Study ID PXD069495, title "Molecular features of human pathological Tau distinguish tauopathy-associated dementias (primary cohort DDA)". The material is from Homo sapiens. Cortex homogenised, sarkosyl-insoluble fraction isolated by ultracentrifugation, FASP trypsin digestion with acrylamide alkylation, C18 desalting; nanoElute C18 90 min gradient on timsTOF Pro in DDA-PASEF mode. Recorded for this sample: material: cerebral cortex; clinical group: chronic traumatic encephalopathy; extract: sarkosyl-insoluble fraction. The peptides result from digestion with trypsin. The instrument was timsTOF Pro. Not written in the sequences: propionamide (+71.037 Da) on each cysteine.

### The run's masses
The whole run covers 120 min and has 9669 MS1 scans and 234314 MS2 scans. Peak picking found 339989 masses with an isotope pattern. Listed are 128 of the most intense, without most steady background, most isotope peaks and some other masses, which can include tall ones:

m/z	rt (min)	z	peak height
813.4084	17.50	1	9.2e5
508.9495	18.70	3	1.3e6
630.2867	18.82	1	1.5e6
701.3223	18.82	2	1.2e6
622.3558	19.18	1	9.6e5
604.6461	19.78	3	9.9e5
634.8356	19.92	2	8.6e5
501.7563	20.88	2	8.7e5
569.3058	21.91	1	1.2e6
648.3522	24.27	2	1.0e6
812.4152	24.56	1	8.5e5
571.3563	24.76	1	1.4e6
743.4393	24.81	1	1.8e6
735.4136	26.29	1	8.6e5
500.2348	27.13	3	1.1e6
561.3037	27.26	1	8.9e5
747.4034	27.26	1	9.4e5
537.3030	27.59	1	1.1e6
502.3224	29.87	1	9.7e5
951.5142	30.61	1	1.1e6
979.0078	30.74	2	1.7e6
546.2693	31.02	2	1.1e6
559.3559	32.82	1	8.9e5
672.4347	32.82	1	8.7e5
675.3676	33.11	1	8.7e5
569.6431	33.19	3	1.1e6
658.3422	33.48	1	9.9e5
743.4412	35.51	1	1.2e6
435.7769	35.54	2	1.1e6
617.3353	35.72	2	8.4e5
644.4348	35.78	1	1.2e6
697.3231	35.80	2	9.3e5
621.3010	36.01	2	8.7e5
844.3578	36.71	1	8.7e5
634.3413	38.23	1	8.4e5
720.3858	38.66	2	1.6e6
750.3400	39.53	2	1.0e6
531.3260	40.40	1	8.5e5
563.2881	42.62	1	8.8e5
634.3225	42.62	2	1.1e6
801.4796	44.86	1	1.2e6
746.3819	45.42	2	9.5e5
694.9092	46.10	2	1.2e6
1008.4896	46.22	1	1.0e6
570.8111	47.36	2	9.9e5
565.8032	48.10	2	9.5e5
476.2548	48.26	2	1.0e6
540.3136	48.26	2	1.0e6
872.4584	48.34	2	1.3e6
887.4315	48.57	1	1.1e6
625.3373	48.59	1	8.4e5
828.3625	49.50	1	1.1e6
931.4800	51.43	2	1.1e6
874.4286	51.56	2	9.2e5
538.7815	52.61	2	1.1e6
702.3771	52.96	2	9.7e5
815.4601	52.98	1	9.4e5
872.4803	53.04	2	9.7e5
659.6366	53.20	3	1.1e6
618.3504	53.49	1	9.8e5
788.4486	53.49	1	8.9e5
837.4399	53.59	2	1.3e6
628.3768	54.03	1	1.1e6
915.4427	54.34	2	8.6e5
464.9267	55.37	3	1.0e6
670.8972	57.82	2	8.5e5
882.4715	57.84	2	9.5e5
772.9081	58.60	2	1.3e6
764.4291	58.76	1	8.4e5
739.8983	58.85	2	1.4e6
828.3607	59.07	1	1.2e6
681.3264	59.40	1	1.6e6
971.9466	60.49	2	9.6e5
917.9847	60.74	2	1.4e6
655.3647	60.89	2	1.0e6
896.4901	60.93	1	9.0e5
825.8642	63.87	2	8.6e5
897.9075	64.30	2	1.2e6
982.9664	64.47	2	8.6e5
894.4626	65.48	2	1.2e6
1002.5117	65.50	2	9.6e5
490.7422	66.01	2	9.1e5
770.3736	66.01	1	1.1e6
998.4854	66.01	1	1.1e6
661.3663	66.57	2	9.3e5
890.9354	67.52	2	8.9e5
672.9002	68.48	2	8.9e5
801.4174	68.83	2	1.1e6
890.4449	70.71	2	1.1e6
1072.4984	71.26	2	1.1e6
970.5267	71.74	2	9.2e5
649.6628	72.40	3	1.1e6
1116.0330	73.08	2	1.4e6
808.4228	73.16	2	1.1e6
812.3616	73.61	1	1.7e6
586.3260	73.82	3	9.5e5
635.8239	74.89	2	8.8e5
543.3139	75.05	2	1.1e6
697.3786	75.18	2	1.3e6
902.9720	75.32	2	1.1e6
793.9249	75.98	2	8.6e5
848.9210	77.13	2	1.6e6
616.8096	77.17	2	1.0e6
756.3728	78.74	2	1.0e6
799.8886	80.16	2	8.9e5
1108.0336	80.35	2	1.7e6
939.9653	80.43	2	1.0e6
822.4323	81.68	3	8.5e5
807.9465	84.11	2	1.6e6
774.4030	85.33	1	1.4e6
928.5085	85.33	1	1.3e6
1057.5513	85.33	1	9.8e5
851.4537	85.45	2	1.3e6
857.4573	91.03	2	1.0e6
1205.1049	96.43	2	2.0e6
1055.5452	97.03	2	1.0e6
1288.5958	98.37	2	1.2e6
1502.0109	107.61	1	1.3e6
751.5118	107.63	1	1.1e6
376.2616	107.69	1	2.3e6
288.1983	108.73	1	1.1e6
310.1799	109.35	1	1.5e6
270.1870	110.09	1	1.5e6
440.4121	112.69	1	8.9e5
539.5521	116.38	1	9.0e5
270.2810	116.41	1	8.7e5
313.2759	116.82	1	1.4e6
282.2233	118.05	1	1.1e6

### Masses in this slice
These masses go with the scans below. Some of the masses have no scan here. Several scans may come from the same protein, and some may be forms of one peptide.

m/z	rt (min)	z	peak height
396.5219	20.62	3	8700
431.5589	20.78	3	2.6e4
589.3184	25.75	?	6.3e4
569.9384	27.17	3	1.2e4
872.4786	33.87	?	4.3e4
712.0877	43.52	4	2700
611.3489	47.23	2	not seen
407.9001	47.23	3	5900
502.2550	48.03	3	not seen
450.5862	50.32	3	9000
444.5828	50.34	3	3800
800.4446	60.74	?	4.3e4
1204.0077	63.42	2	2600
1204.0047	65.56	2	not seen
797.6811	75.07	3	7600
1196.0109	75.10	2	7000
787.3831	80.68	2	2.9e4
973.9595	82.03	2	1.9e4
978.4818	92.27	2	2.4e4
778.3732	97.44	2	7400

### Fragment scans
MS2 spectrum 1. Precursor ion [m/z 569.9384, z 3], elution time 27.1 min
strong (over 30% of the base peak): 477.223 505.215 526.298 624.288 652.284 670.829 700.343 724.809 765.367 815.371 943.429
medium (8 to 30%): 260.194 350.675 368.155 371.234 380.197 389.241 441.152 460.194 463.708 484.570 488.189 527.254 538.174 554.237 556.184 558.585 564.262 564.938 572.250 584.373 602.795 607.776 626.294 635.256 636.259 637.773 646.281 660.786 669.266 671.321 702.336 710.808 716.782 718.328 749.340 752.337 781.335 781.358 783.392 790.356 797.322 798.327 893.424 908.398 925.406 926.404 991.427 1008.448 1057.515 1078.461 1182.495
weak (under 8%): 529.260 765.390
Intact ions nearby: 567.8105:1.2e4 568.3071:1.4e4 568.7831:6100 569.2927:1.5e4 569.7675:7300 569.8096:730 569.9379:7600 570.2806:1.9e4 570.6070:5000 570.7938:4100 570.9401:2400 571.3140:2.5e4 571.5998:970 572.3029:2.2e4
Top candidate: [Glu->pyro-Glu]-EQQHFLQDCHELK
Match confidence: 70%
Fragment annotation:
mz,ion
652.284,b5
505.215,b4
624.288,a5
815.371,y6
477.223,a4
700.343,y5
526.298,y4
670.829,y10(2+)
724.809,b11(2+)
765.367,b6
943.429,y7
564.262,parent-NH3(3+)
1008.448,b8
463.708,y7-NH3(2+)
926.404,y7-NH3
488.189,b4-NH3
389.241,y3
554.237,internal-CHEL
368.155,b3
635.256,b5-NH3
260.194,y2
1182.495,b9
556.184,internal-DCHE
350.675,y5(2+)
991.427,b8-NH3
441.152,internal-CHE
893.424,b7

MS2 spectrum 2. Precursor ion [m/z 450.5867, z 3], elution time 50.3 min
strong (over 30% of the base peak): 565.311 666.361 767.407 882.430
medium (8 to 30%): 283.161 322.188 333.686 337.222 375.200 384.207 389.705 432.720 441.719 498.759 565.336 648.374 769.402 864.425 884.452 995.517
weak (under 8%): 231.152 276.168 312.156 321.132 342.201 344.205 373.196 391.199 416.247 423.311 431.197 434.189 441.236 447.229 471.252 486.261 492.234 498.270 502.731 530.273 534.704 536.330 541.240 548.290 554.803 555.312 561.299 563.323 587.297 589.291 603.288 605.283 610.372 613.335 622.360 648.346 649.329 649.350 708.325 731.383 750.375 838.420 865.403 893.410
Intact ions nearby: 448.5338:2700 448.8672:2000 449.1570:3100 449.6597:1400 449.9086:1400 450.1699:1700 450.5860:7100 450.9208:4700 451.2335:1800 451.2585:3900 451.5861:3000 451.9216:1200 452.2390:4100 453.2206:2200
Top candidate: QLLLDTTDKFR
Match confidence: 99%
Fragment annotation:
mz,ion
882.430,y7
666.361,y5
565.311,y4
767.407,y6
565.336,b5-H2O
337.222,b3-H2O
995.517,y8
322.188,y2
375.200,y6-H2O(2+)
283.161,y4(2+)
384.207,y6(2+)
333.686,y5(2+)
441.719,y7(2+)
432.720,y7-H2O(2+)
864.425,y7-H2O
750.375,y6-NH3
498.270,y8(2+)
865.403,y7-NH3
648.346,y5-H2O
548.290,y4-NH3
554.803,y9(2+)
342.201,internal-LLD
649.329,y5-NH3
391.199,internal-DKF

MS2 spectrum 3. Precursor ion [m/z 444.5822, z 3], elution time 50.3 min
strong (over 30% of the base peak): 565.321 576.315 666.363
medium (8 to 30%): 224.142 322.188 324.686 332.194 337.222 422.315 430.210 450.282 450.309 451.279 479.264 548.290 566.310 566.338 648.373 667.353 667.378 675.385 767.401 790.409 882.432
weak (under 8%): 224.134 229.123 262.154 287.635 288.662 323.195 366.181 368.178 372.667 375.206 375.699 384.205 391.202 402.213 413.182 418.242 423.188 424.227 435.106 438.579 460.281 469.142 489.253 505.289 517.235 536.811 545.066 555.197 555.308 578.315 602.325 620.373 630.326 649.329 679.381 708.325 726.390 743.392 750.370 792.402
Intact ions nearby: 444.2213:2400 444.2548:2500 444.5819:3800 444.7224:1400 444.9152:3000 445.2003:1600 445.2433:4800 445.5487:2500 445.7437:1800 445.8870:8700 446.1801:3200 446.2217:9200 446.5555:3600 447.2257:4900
Top candidate: QLLLD[Dehydrated]TTDKFR
Match confidence: 45%
Fragment annotation:
mz,ion
666.363,y5
450.282,y3
337.222,b3-H2O
450.309,b4-H2O
767.401,y6
322.188,y2
648.373,b6-H2O
548.290,y4-NH3
224.142,b2-H2O
384.205,y6(2+)
649.329,y5-NH3
489.253,y8(2+)
375.699,y6-NH3(2+)
438.579,parent-H2O(3+)
750.370,y6-NH3
375.206,y6-H2O(2+)

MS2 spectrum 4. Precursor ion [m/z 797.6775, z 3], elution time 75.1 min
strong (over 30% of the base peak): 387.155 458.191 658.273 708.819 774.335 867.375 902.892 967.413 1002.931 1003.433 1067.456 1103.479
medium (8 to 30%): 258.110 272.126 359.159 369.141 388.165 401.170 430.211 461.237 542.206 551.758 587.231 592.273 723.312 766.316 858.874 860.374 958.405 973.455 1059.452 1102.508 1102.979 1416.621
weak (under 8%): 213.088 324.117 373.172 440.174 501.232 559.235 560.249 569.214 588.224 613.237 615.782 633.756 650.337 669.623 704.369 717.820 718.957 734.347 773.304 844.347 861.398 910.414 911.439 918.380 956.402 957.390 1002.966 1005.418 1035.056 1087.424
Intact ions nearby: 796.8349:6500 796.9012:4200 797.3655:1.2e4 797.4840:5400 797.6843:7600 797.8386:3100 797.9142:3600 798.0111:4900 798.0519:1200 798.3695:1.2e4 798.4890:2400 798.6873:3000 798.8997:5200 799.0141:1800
Top candidate: DAAEAEAWMGEQELHMMGQEK
Match confidence: 99%
Fragment annotation:
mz,ion
867.375,y14(2+)
1003.433,y17(2+) iso1
902.892,y15(2+)
1067.456,y18(2+)
708.819,y12(2+)
774.335,y13(2+)
387.155,b4
458.191,b5
1002.931,y17(2+)
967.413,y16(2+)
658.273,b7
587.231,b6
958.405,y16-H2O(2+)
461.237,y4
258.110,b3
369.141,b4-H2O
723.312,y6
860.374,y7
1416.621,y12
272.126,internal-AAE
1102.979,y19(2+)
592.273,y5
401.170,internal-AEAE
359.159,a4
1102.508,y9
973.455,y8
551.758,y9(2+)
858.874,y14-NH3(2+)
559.235,a6
957.390,b9-H2O
844.347,b8
569.214,b6-H2O
440.174,b5-H2O
615.782,y10(2+)

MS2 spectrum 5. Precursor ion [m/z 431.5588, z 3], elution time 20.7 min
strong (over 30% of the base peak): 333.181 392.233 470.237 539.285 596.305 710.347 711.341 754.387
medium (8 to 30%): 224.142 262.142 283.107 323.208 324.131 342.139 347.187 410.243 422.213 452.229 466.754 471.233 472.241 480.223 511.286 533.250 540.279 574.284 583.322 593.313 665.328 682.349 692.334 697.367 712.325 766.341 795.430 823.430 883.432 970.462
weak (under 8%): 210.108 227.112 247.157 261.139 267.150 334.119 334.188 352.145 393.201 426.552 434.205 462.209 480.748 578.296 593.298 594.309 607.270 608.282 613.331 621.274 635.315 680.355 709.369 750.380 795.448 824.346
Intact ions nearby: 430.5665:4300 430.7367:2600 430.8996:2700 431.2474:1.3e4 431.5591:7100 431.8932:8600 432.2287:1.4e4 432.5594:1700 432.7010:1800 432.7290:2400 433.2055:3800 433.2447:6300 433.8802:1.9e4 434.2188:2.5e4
Top candidate: QLVS[Dehydrated]EGNIHADK
Match confidence: 30%
Fragment annotation:
mz,ion
710.347,b7
470.237,y4
596.305,b6
333.181,y3
539.285,b5
754.387,y7
392.233,b4-H2O
583.322,y5
410.243,b4
823.430,b8
324.131,internal-HAD
262.142,y2
697.367,y6
224.142,b2-H2O
452.229,y4-H2O
472.241,b9-NH3(2+)
323.208,b3-H2O
422.213,internal-GNIH
692.334,b7-H2O
574.284,y11-NH3(2+)
511.286,a5
883.432,y8
480.748,b9(2+)
578.296,b6-H2O
227.112,y4-NH3(2+)

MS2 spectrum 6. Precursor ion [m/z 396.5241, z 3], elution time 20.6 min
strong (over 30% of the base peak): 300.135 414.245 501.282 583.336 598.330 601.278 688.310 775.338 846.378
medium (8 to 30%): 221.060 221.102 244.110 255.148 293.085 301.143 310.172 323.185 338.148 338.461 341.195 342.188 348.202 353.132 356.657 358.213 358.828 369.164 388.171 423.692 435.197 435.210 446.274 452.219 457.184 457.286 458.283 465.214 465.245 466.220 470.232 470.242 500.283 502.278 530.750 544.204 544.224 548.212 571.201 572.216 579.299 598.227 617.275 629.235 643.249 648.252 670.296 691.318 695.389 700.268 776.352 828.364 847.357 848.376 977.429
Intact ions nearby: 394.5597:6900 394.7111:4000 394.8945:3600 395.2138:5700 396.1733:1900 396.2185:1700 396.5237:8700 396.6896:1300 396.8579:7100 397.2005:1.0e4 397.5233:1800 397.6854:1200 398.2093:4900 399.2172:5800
Top candidate: LPMASSMEHGK
Match confidence: 99%
Fragment annotation:
mz,ion
775.338,y7
846.378,y8
601.278,y5
688.310,y6
423.692,y8(2+)
470.232,y4
323.185,y3-H2O
452.219,y4-H2O
828.364,y8-H2O
341.195,y3
977.429,y9
388.171,y7(2+)
847.357,b8
301.143,y5(2+)
358.828,y10(3+)
670.296,y6-H2O
342.188,b3

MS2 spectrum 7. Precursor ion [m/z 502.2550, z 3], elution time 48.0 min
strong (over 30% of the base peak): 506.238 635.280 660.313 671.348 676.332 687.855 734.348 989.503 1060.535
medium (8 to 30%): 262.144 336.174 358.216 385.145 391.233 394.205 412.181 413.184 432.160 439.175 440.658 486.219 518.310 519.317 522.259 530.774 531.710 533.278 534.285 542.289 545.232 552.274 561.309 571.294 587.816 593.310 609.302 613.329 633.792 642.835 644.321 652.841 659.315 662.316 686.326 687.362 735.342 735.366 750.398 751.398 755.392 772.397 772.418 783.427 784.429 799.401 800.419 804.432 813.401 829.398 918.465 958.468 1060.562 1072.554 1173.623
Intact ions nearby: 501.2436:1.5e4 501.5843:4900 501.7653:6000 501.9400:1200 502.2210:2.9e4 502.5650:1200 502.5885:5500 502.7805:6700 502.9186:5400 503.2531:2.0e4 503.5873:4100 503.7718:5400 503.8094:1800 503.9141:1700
Top candidate: MAELAANKDWLDK
Match confidence: 99%
Fragment annotation:
mz,ion
676.332,y5
989.503,y8
1060.535,y9
918.465,y7
659.315,y5-NH3
530.774,y9(2+)
561.309,y4
522.259,y9-NH3(2+)
642.835,y11-H2O(2+)
687.362,y12(2+)
1173.623,y10
394.205,y6-NH3(2+)
262.144,y2
804.432,y6

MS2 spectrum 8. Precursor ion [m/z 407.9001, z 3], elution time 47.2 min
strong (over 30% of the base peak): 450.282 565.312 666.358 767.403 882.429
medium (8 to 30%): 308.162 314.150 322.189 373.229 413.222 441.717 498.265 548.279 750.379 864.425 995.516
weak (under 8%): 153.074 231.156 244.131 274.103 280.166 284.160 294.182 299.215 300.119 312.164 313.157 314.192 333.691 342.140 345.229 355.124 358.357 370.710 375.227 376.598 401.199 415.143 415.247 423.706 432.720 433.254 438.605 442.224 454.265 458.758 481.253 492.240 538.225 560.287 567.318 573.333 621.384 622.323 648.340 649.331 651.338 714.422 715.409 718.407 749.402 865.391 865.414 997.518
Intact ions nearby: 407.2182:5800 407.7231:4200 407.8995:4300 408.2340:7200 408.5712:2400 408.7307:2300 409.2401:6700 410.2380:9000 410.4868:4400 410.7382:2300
Relative to scan 2, this peptide measures about 128.06 Da lighter. The peaks in common include scan 2's y2, y4, y5, y6, y7, y7(2+), y8 and y8(2+).
Top candidate: LLLDTTDKFR
Match confidence: 99%
Fragment annotation:
mz,ion
882.429,y7
767.403,y6
666.358,y5
450.282,y3
565.312,y4
995.516,y8
498.265,y8(2+)
750.379,y6-NH3
441.717,y7(2+)
322.189,y2
864.425,y7-H2O
548.279,y4-NH3
649.331,y5-NH3
865.414,y7-NH3
433.254,y3-NH3
244.131,internal-DK
749.402,y6-H2O
432.720,y7-H2O(2+)
648.340,y5-H2O

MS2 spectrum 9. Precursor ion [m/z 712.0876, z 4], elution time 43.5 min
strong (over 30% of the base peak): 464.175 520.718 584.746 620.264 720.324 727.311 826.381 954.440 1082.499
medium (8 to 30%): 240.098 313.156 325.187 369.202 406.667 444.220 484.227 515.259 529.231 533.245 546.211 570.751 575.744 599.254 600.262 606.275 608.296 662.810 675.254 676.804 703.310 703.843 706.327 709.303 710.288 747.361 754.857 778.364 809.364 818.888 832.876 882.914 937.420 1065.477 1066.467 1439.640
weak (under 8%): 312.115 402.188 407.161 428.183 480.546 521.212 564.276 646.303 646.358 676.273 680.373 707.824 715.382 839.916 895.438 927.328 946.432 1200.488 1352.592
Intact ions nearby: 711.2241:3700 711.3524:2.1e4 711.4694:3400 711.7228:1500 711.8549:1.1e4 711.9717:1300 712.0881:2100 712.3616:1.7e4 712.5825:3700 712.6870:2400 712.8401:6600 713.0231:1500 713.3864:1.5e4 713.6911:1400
Top candidate: HCAYEHDIQALSPQVQQVQDDGHR
Match confidence: 99%
Fragment annotation:
mz,ion
727.311,y6
464.175,b7(2+)
826.381,y7
620.264,b10(2+)
720.324,b12(2+)
584.746,b9(2+)
954.440,y8
1082.499,y9
520.718,b8(2+)
1065.477,y9-NH3
676.804,b11(2+)
675.254,b5
484.227,y4
832.876,b14(2+)
369.202,y3
703.843,y12(2+)
710.288,y6-NH3
599.254,y5
937.420,y8-NH3
406.667,b6(2+)
533.245,y9-NH3(2+)
709.303,y6-H2O
546.211,b4
325.187,internal-PQV
747.361,y13(2+)
1439.640,b12
575.744,b9-H2O(2+)
809.364,y7-NH3
480.546,b12(3+)
707.824,parent-NH3(4+)
1352.592,b11
312.115,b2
946.432,b16(2+)
646.303,y11-H2O(2+)
680.373,internal-PQVQQV

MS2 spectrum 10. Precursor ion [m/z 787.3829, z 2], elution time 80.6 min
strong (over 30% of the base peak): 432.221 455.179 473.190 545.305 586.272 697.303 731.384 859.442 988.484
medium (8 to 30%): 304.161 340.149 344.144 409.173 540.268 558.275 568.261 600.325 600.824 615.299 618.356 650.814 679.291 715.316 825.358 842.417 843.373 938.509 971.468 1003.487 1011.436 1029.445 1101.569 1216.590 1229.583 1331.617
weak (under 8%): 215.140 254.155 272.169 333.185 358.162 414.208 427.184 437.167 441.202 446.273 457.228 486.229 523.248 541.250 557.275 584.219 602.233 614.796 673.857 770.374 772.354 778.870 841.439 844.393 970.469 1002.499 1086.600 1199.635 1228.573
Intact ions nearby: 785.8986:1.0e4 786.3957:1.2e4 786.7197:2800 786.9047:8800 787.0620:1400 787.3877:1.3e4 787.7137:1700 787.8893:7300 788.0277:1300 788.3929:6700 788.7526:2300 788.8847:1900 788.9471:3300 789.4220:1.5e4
Top candidate: ELDDLEQWIQER
Match confidence: 99%
Fragment annotation:
mz,ion
731.384,y5
432.221,y3
859.442,y6
545.305,y4
988.484,y7
455.179,b4-H2O
473.190,b4
697.303,b6-H2O
586.272,b5
558.275,a5
1331.617,y10
568.261,b5-H2O
1101.569,y8
1216.590,y9
304.161,y2
971.468,y7-NH3
715.316,b6
344.144,internal-LDD
1011.436,b8-H2O
340.149,b3-H2O
843.373,b7
842.417,y6-NH3
1029.445,b8
825.358,b7-H2O
215.140,a2
970.469,y7-H2O
358.162,b3
841.439,y6-H2O
778.870,parent-NH3(2+)
414.208,y3-H2O
557.275,internal-LEQW
486.229,y7-NH3(2+)
457.228,internal-LDDL

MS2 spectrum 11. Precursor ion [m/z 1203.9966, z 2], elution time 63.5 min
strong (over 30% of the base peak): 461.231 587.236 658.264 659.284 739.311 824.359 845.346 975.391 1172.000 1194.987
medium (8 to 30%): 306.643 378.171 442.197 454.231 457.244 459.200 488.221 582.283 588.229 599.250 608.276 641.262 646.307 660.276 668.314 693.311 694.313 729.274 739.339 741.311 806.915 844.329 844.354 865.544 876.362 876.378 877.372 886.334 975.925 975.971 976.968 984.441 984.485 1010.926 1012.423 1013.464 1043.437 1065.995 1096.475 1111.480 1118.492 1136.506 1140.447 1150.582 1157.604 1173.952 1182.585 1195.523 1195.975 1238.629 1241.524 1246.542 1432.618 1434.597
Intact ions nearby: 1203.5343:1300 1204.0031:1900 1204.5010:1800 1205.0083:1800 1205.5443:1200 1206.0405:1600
Compared with scan 4, the neutral mass is about 15.97 Da heavier. Shared peaks include that scan's b6, b7, b8 and y4. Moved by the same mass, divided by the ion's charge: scan 4's y9 to 1118.492, y12 to 1432.618, y17(2+) to 1010.926.
Top candidate: DAAEAEAWMGEQELHMM[Oxidation]GQEK
Match confidence: 90%
Alternatives: DAAEAEAWMGEQELHM[Oxidation]MGQEK (prob. 5%)
These differ only in where the modification sits.
Fragment annotation (top candidate):
mz,ion
1172.000,parent-CH4SO(2+)
658.264,b7
739.311,y6
461.231,y4
587.236,b6
1194.987,parent-H2O(2+)
975.391,b9
1010.926,y17(2+)
1118.492,y9
844.354,b8
876.378,y7
608.276,y5
1432.618,y12
1246.542,y10

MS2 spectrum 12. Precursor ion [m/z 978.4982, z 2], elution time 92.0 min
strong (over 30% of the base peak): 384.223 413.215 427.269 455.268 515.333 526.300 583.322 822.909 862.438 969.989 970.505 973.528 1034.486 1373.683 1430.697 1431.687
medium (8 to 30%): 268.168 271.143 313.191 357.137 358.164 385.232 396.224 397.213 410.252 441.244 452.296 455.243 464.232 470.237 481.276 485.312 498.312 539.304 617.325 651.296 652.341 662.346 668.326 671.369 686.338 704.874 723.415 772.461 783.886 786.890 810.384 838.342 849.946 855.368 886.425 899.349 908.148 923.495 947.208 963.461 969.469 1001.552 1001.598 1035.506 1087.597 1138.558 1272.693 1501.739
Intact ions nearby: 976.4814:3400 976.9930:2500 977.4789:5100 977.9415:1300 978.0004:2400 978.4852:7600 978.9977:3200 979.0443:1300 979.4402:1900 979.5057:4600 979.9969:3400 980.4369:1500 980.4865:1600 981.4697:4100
Top candidate: ALGAAAAGPELAELQEMWK
Match confidence: 99%
Fragment annotation:
mz,ion
526.300,b7
583.322,b8
455.268,b6
427.269,a6
1430.697,y12
969.989,parent-NH3(2+)
1373.683,y11
384.223,b5
1034.486,y8
886.425,y17(2+)
464.232,y3
786.890,y14(2+)
1501.739,y13
271.143,internal-GAAA
313.191,b4
963.461,y7

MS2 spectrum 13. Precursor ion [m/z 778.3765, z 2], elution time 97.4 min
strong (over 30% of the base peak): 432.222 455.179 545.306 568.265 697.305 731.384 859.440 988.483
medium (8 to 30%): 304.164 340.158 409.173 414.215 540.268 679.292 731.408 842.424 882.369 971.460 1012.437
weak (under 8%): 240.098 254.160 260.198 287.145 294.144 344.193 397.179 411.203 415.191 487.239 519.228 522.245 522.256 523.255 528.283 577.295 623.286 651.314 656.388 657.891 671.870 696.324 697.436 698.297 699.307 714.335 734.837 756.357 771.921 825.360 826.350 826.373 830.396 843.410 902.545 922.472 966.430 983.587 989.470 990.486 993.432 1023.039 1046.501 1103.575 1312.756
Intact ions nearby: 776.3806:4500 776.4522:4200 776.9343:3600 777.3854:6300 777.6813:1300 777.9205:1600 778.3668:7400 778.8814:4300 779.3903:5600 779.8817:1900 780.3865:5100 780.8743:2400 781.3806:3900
Top candidate: ELDD[Dehydrated]LEQWIQER
Match confidence: 30%
Alternatives: ELD[Dehydrated]DLEQWIQER (prob. 30%); E[Dehydrated]LDDLEQWIQER (prob. 25%)
These differ only in where the modification sits.
Fragment annotation (top candidate):
mz,ion
455.179,b4
731.384,y5
432.222,y3
988.483,y7
568.265,b5
545.306,y4
859.440,y6
697.305,b6
540.268,a5
679.292,b6-H2O
971.460,y7-NH3
304.164,y2
842.424,y6-NH3
414.215,y3-H2O
415.191,y3-NH3
993.432,b8-H2O
825.360,b7
528.283,y4-NH3

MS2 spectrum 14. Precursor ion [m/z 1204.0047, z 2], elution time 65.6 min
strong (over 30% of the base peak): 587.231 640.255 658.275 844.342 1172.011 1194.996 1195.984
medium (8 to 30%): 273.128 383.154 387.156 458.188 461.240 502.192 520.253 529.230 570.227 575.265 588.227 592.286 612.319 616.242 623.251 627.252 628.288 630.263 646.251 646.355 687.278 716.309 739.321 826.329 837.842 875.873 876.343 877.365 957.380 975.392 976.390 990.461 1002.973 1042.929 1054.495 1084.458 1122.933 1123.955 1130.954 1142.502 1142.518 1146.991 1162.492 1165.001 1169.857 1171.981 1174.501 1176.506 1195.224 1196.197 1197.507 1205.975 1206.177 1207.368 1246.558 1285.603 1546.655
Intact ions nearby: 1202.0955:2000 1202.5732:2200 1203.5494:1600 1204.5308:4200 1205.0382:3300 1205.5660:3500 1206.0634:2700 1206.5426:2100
Same precursor as scan 11, but 2 min later. A modification may sit on another residue here, which would move the fragments between the two sites. The peaks in common include scan 11's b6, b7, b8, b9, y4, y6 and y10.
Top candidate: DAAEAEAWMGEQELHM[Oxidation]MGQEK
Match confidence: 90%
Alternatives: DAAEAEAWMGEQELHMM[Oxidation]GQEK (prob. 10%)
These differ only in where the modification sits.
Fragment annotation (top candidate):
mz,ion
658.275,b7
1172.011,parent-CH4SO(2+)
587.231,b6
640.255,b7-H2O
844.342,b8
1194.996,parent-H2O(2+)
461.240,y4
739.321,y6
458.188,b5
387.156,b4
976.390,b9 iso1
975.392,b9
529.230,internal-LHM[Oxidation]M
1546.655,y13-NH3
1130.954,b20(2+)
1246.558,y10
592.286,y5
826.329,b8-H2O
957.380,b9-H2O

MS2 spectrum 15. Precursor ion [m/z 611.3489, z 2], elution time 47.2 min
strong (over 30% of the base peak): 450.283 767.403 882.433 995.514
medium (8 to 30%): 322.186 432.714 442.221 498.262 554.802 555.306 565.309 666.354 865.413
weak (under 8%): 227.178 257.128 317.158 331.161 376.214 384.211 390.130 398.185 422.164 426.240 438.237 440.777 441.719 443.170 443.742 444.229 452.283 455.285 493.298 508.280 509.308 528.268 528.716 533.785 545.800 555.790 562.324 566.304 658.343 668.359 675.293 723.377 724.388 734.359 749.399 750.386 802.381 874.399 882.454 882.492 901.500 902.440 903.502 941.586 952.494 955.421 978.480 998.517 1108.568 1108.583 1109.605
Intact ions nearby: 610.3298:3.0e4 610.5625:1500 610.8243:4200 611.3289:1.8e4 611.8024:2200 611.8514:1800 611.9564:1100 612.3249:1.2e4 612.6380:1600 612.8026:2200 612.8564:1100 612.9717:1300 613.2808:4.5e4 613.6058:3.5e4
The same neutral mass as scan 8, in a different charge state and at about the same time. Shared peaks include scan 8's y3, y4, y5, y6, y7, y7(2+), y8 and y8(2+).
Top candidate: LLLDTTDKFR
Match confidence: 99%
Fragment annotation:
mz,ion
995.514,y8
882.433,y7
767.403,y6
450.283,y3
498.262,y8(2+)
666.354,y5
865.413,y7-NH3
565.309,y4
432.714,y7-H2O(2+)
554.802,y9(2+)
322.186,y2
978.480,y8-NH3
441.719,y7(2+)
455.285,b4
749.399,y6-H2O
384.211,y6(2+)
545.800,y9-H2O(2+)
227.178,b2
750.386,y6-NH3
882.492,b8-H2O

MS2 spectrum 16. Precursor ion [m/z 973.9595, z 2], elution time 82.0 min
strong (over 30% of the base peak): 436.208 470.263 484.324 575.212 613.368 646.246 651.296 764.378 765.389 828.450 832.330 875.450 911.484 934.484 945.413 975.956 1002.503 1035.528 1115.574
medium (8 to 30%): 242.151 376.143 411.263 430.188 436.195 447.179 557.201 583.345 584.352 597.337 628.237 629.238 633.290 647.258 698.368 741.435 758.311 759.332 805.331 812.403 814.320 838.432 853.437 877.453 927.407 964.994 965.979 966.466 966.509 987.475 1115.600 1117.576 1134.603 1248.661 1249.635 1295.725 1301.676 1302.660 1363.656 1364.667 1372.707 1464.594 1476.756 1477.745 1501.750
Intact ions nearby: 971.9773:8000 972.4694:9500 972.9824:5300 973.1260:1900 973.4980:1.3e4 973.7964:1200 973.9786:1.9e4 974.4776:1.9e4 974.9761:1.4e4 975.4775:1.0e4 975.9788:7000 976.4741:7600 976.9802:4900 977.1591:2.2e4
Top candidate: DAGMAEAWLCSQEPLVR
Match confidence: 99%
Fragment annotation:
mz,ion
1002.503,y8
646.246,b7
484.324,y4
945.413,b9
828.450,y7
575.212,b6
832.330,b8
613.368,y5
814.320,b8-H2O
1301.676,y10
628.237,b7-H2O
1115.600,y9
557.201,b6-H2O
1372.707,y11
741.435,y6
1501.750,y12
927.407,b9-H2O
Likely also present: LQVELDNVTGLLSQSDSK [z=2] - b2 242.151, y4 436.208, b4 470.263, b5 583.345, y6 651.296, b6 698.368, y7 764.378, b8 911.484, y9 934.484, y10 1035.528, y11 1134.603, b12 1295.725, y14 1476.756

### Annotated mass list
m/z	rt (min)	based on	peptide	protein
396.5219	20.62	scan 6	LPMASSMEHGK	SPTBN2
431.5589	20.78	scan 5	QLVS[Dehydrated]EGNIHADK (only a guess)	SPTBN2, if the peptide is right
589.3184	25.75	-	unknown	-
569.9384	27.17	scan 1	[Glu->pyro-Glu]-EQQHFLQDCHELK (uncertain)	SPTBN2, if the peptide is right
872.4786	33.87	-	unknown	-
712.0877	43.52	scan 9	HCAYEHDIQALSPQVQQVQDDGHR	SPTBN2
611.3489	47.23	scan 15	LLLDTTDKFR	SPTBN2
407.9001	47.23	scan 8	LLLDTTDKFR	SPTBN2
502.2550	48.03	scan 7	MAELAANKDWLDK	SPTBN2
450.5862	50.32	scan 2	QLLLDTTDKFR	SPTBN2
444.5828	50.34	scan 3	QLLLD[Dehydrated]TTDKFR (only a guess)	SPTBN2, if the peptide is right
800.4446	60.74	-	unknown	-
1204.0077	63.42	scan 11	DAAEAEAWMGEQELHMM[Oxidation]GQEK (site uncertain)	SPTBN2
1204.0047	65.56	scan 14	DAAEAEAWMGEQELHM[Oxidation]MGQEK (site uncertain)	SPTBN2
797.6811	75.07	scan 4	DAAEAEAWMGEQELHMMGQEK	SPTBN2
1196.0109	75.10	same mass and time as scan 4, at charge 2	DAAEAEAWMGEQELHMMGQEK	SPTBN2
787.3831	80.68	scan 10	ELDDLEQWIQER	SPTBN2
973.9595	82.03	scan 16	DAGMAEAWLCSQEPLVR	SPTBN2
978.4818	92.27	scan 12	ALGAAAAGPELAELQEMWK	SPTBN2
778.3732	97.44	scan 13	ELDD[Dehydrated]LEQWIQER (site uncertain)	SPTBN2

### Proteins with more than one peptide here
- Scans 2, 4, 6, 7, 8, 9, 10, 11, 12, 13, 14, 15 and 16: 9 peptides of Spectrin beta chain, non-erythrocytic 2 (SPTBN2, O15020). These scans cover residues 1323-1335, 1508-1518, 1553-1571, 1596-1616, 1702-1713, 1842-1865, 1901-1911 and 2021-2037 of its 2390 residues. Scans 1, 3 and 5 may belong here too.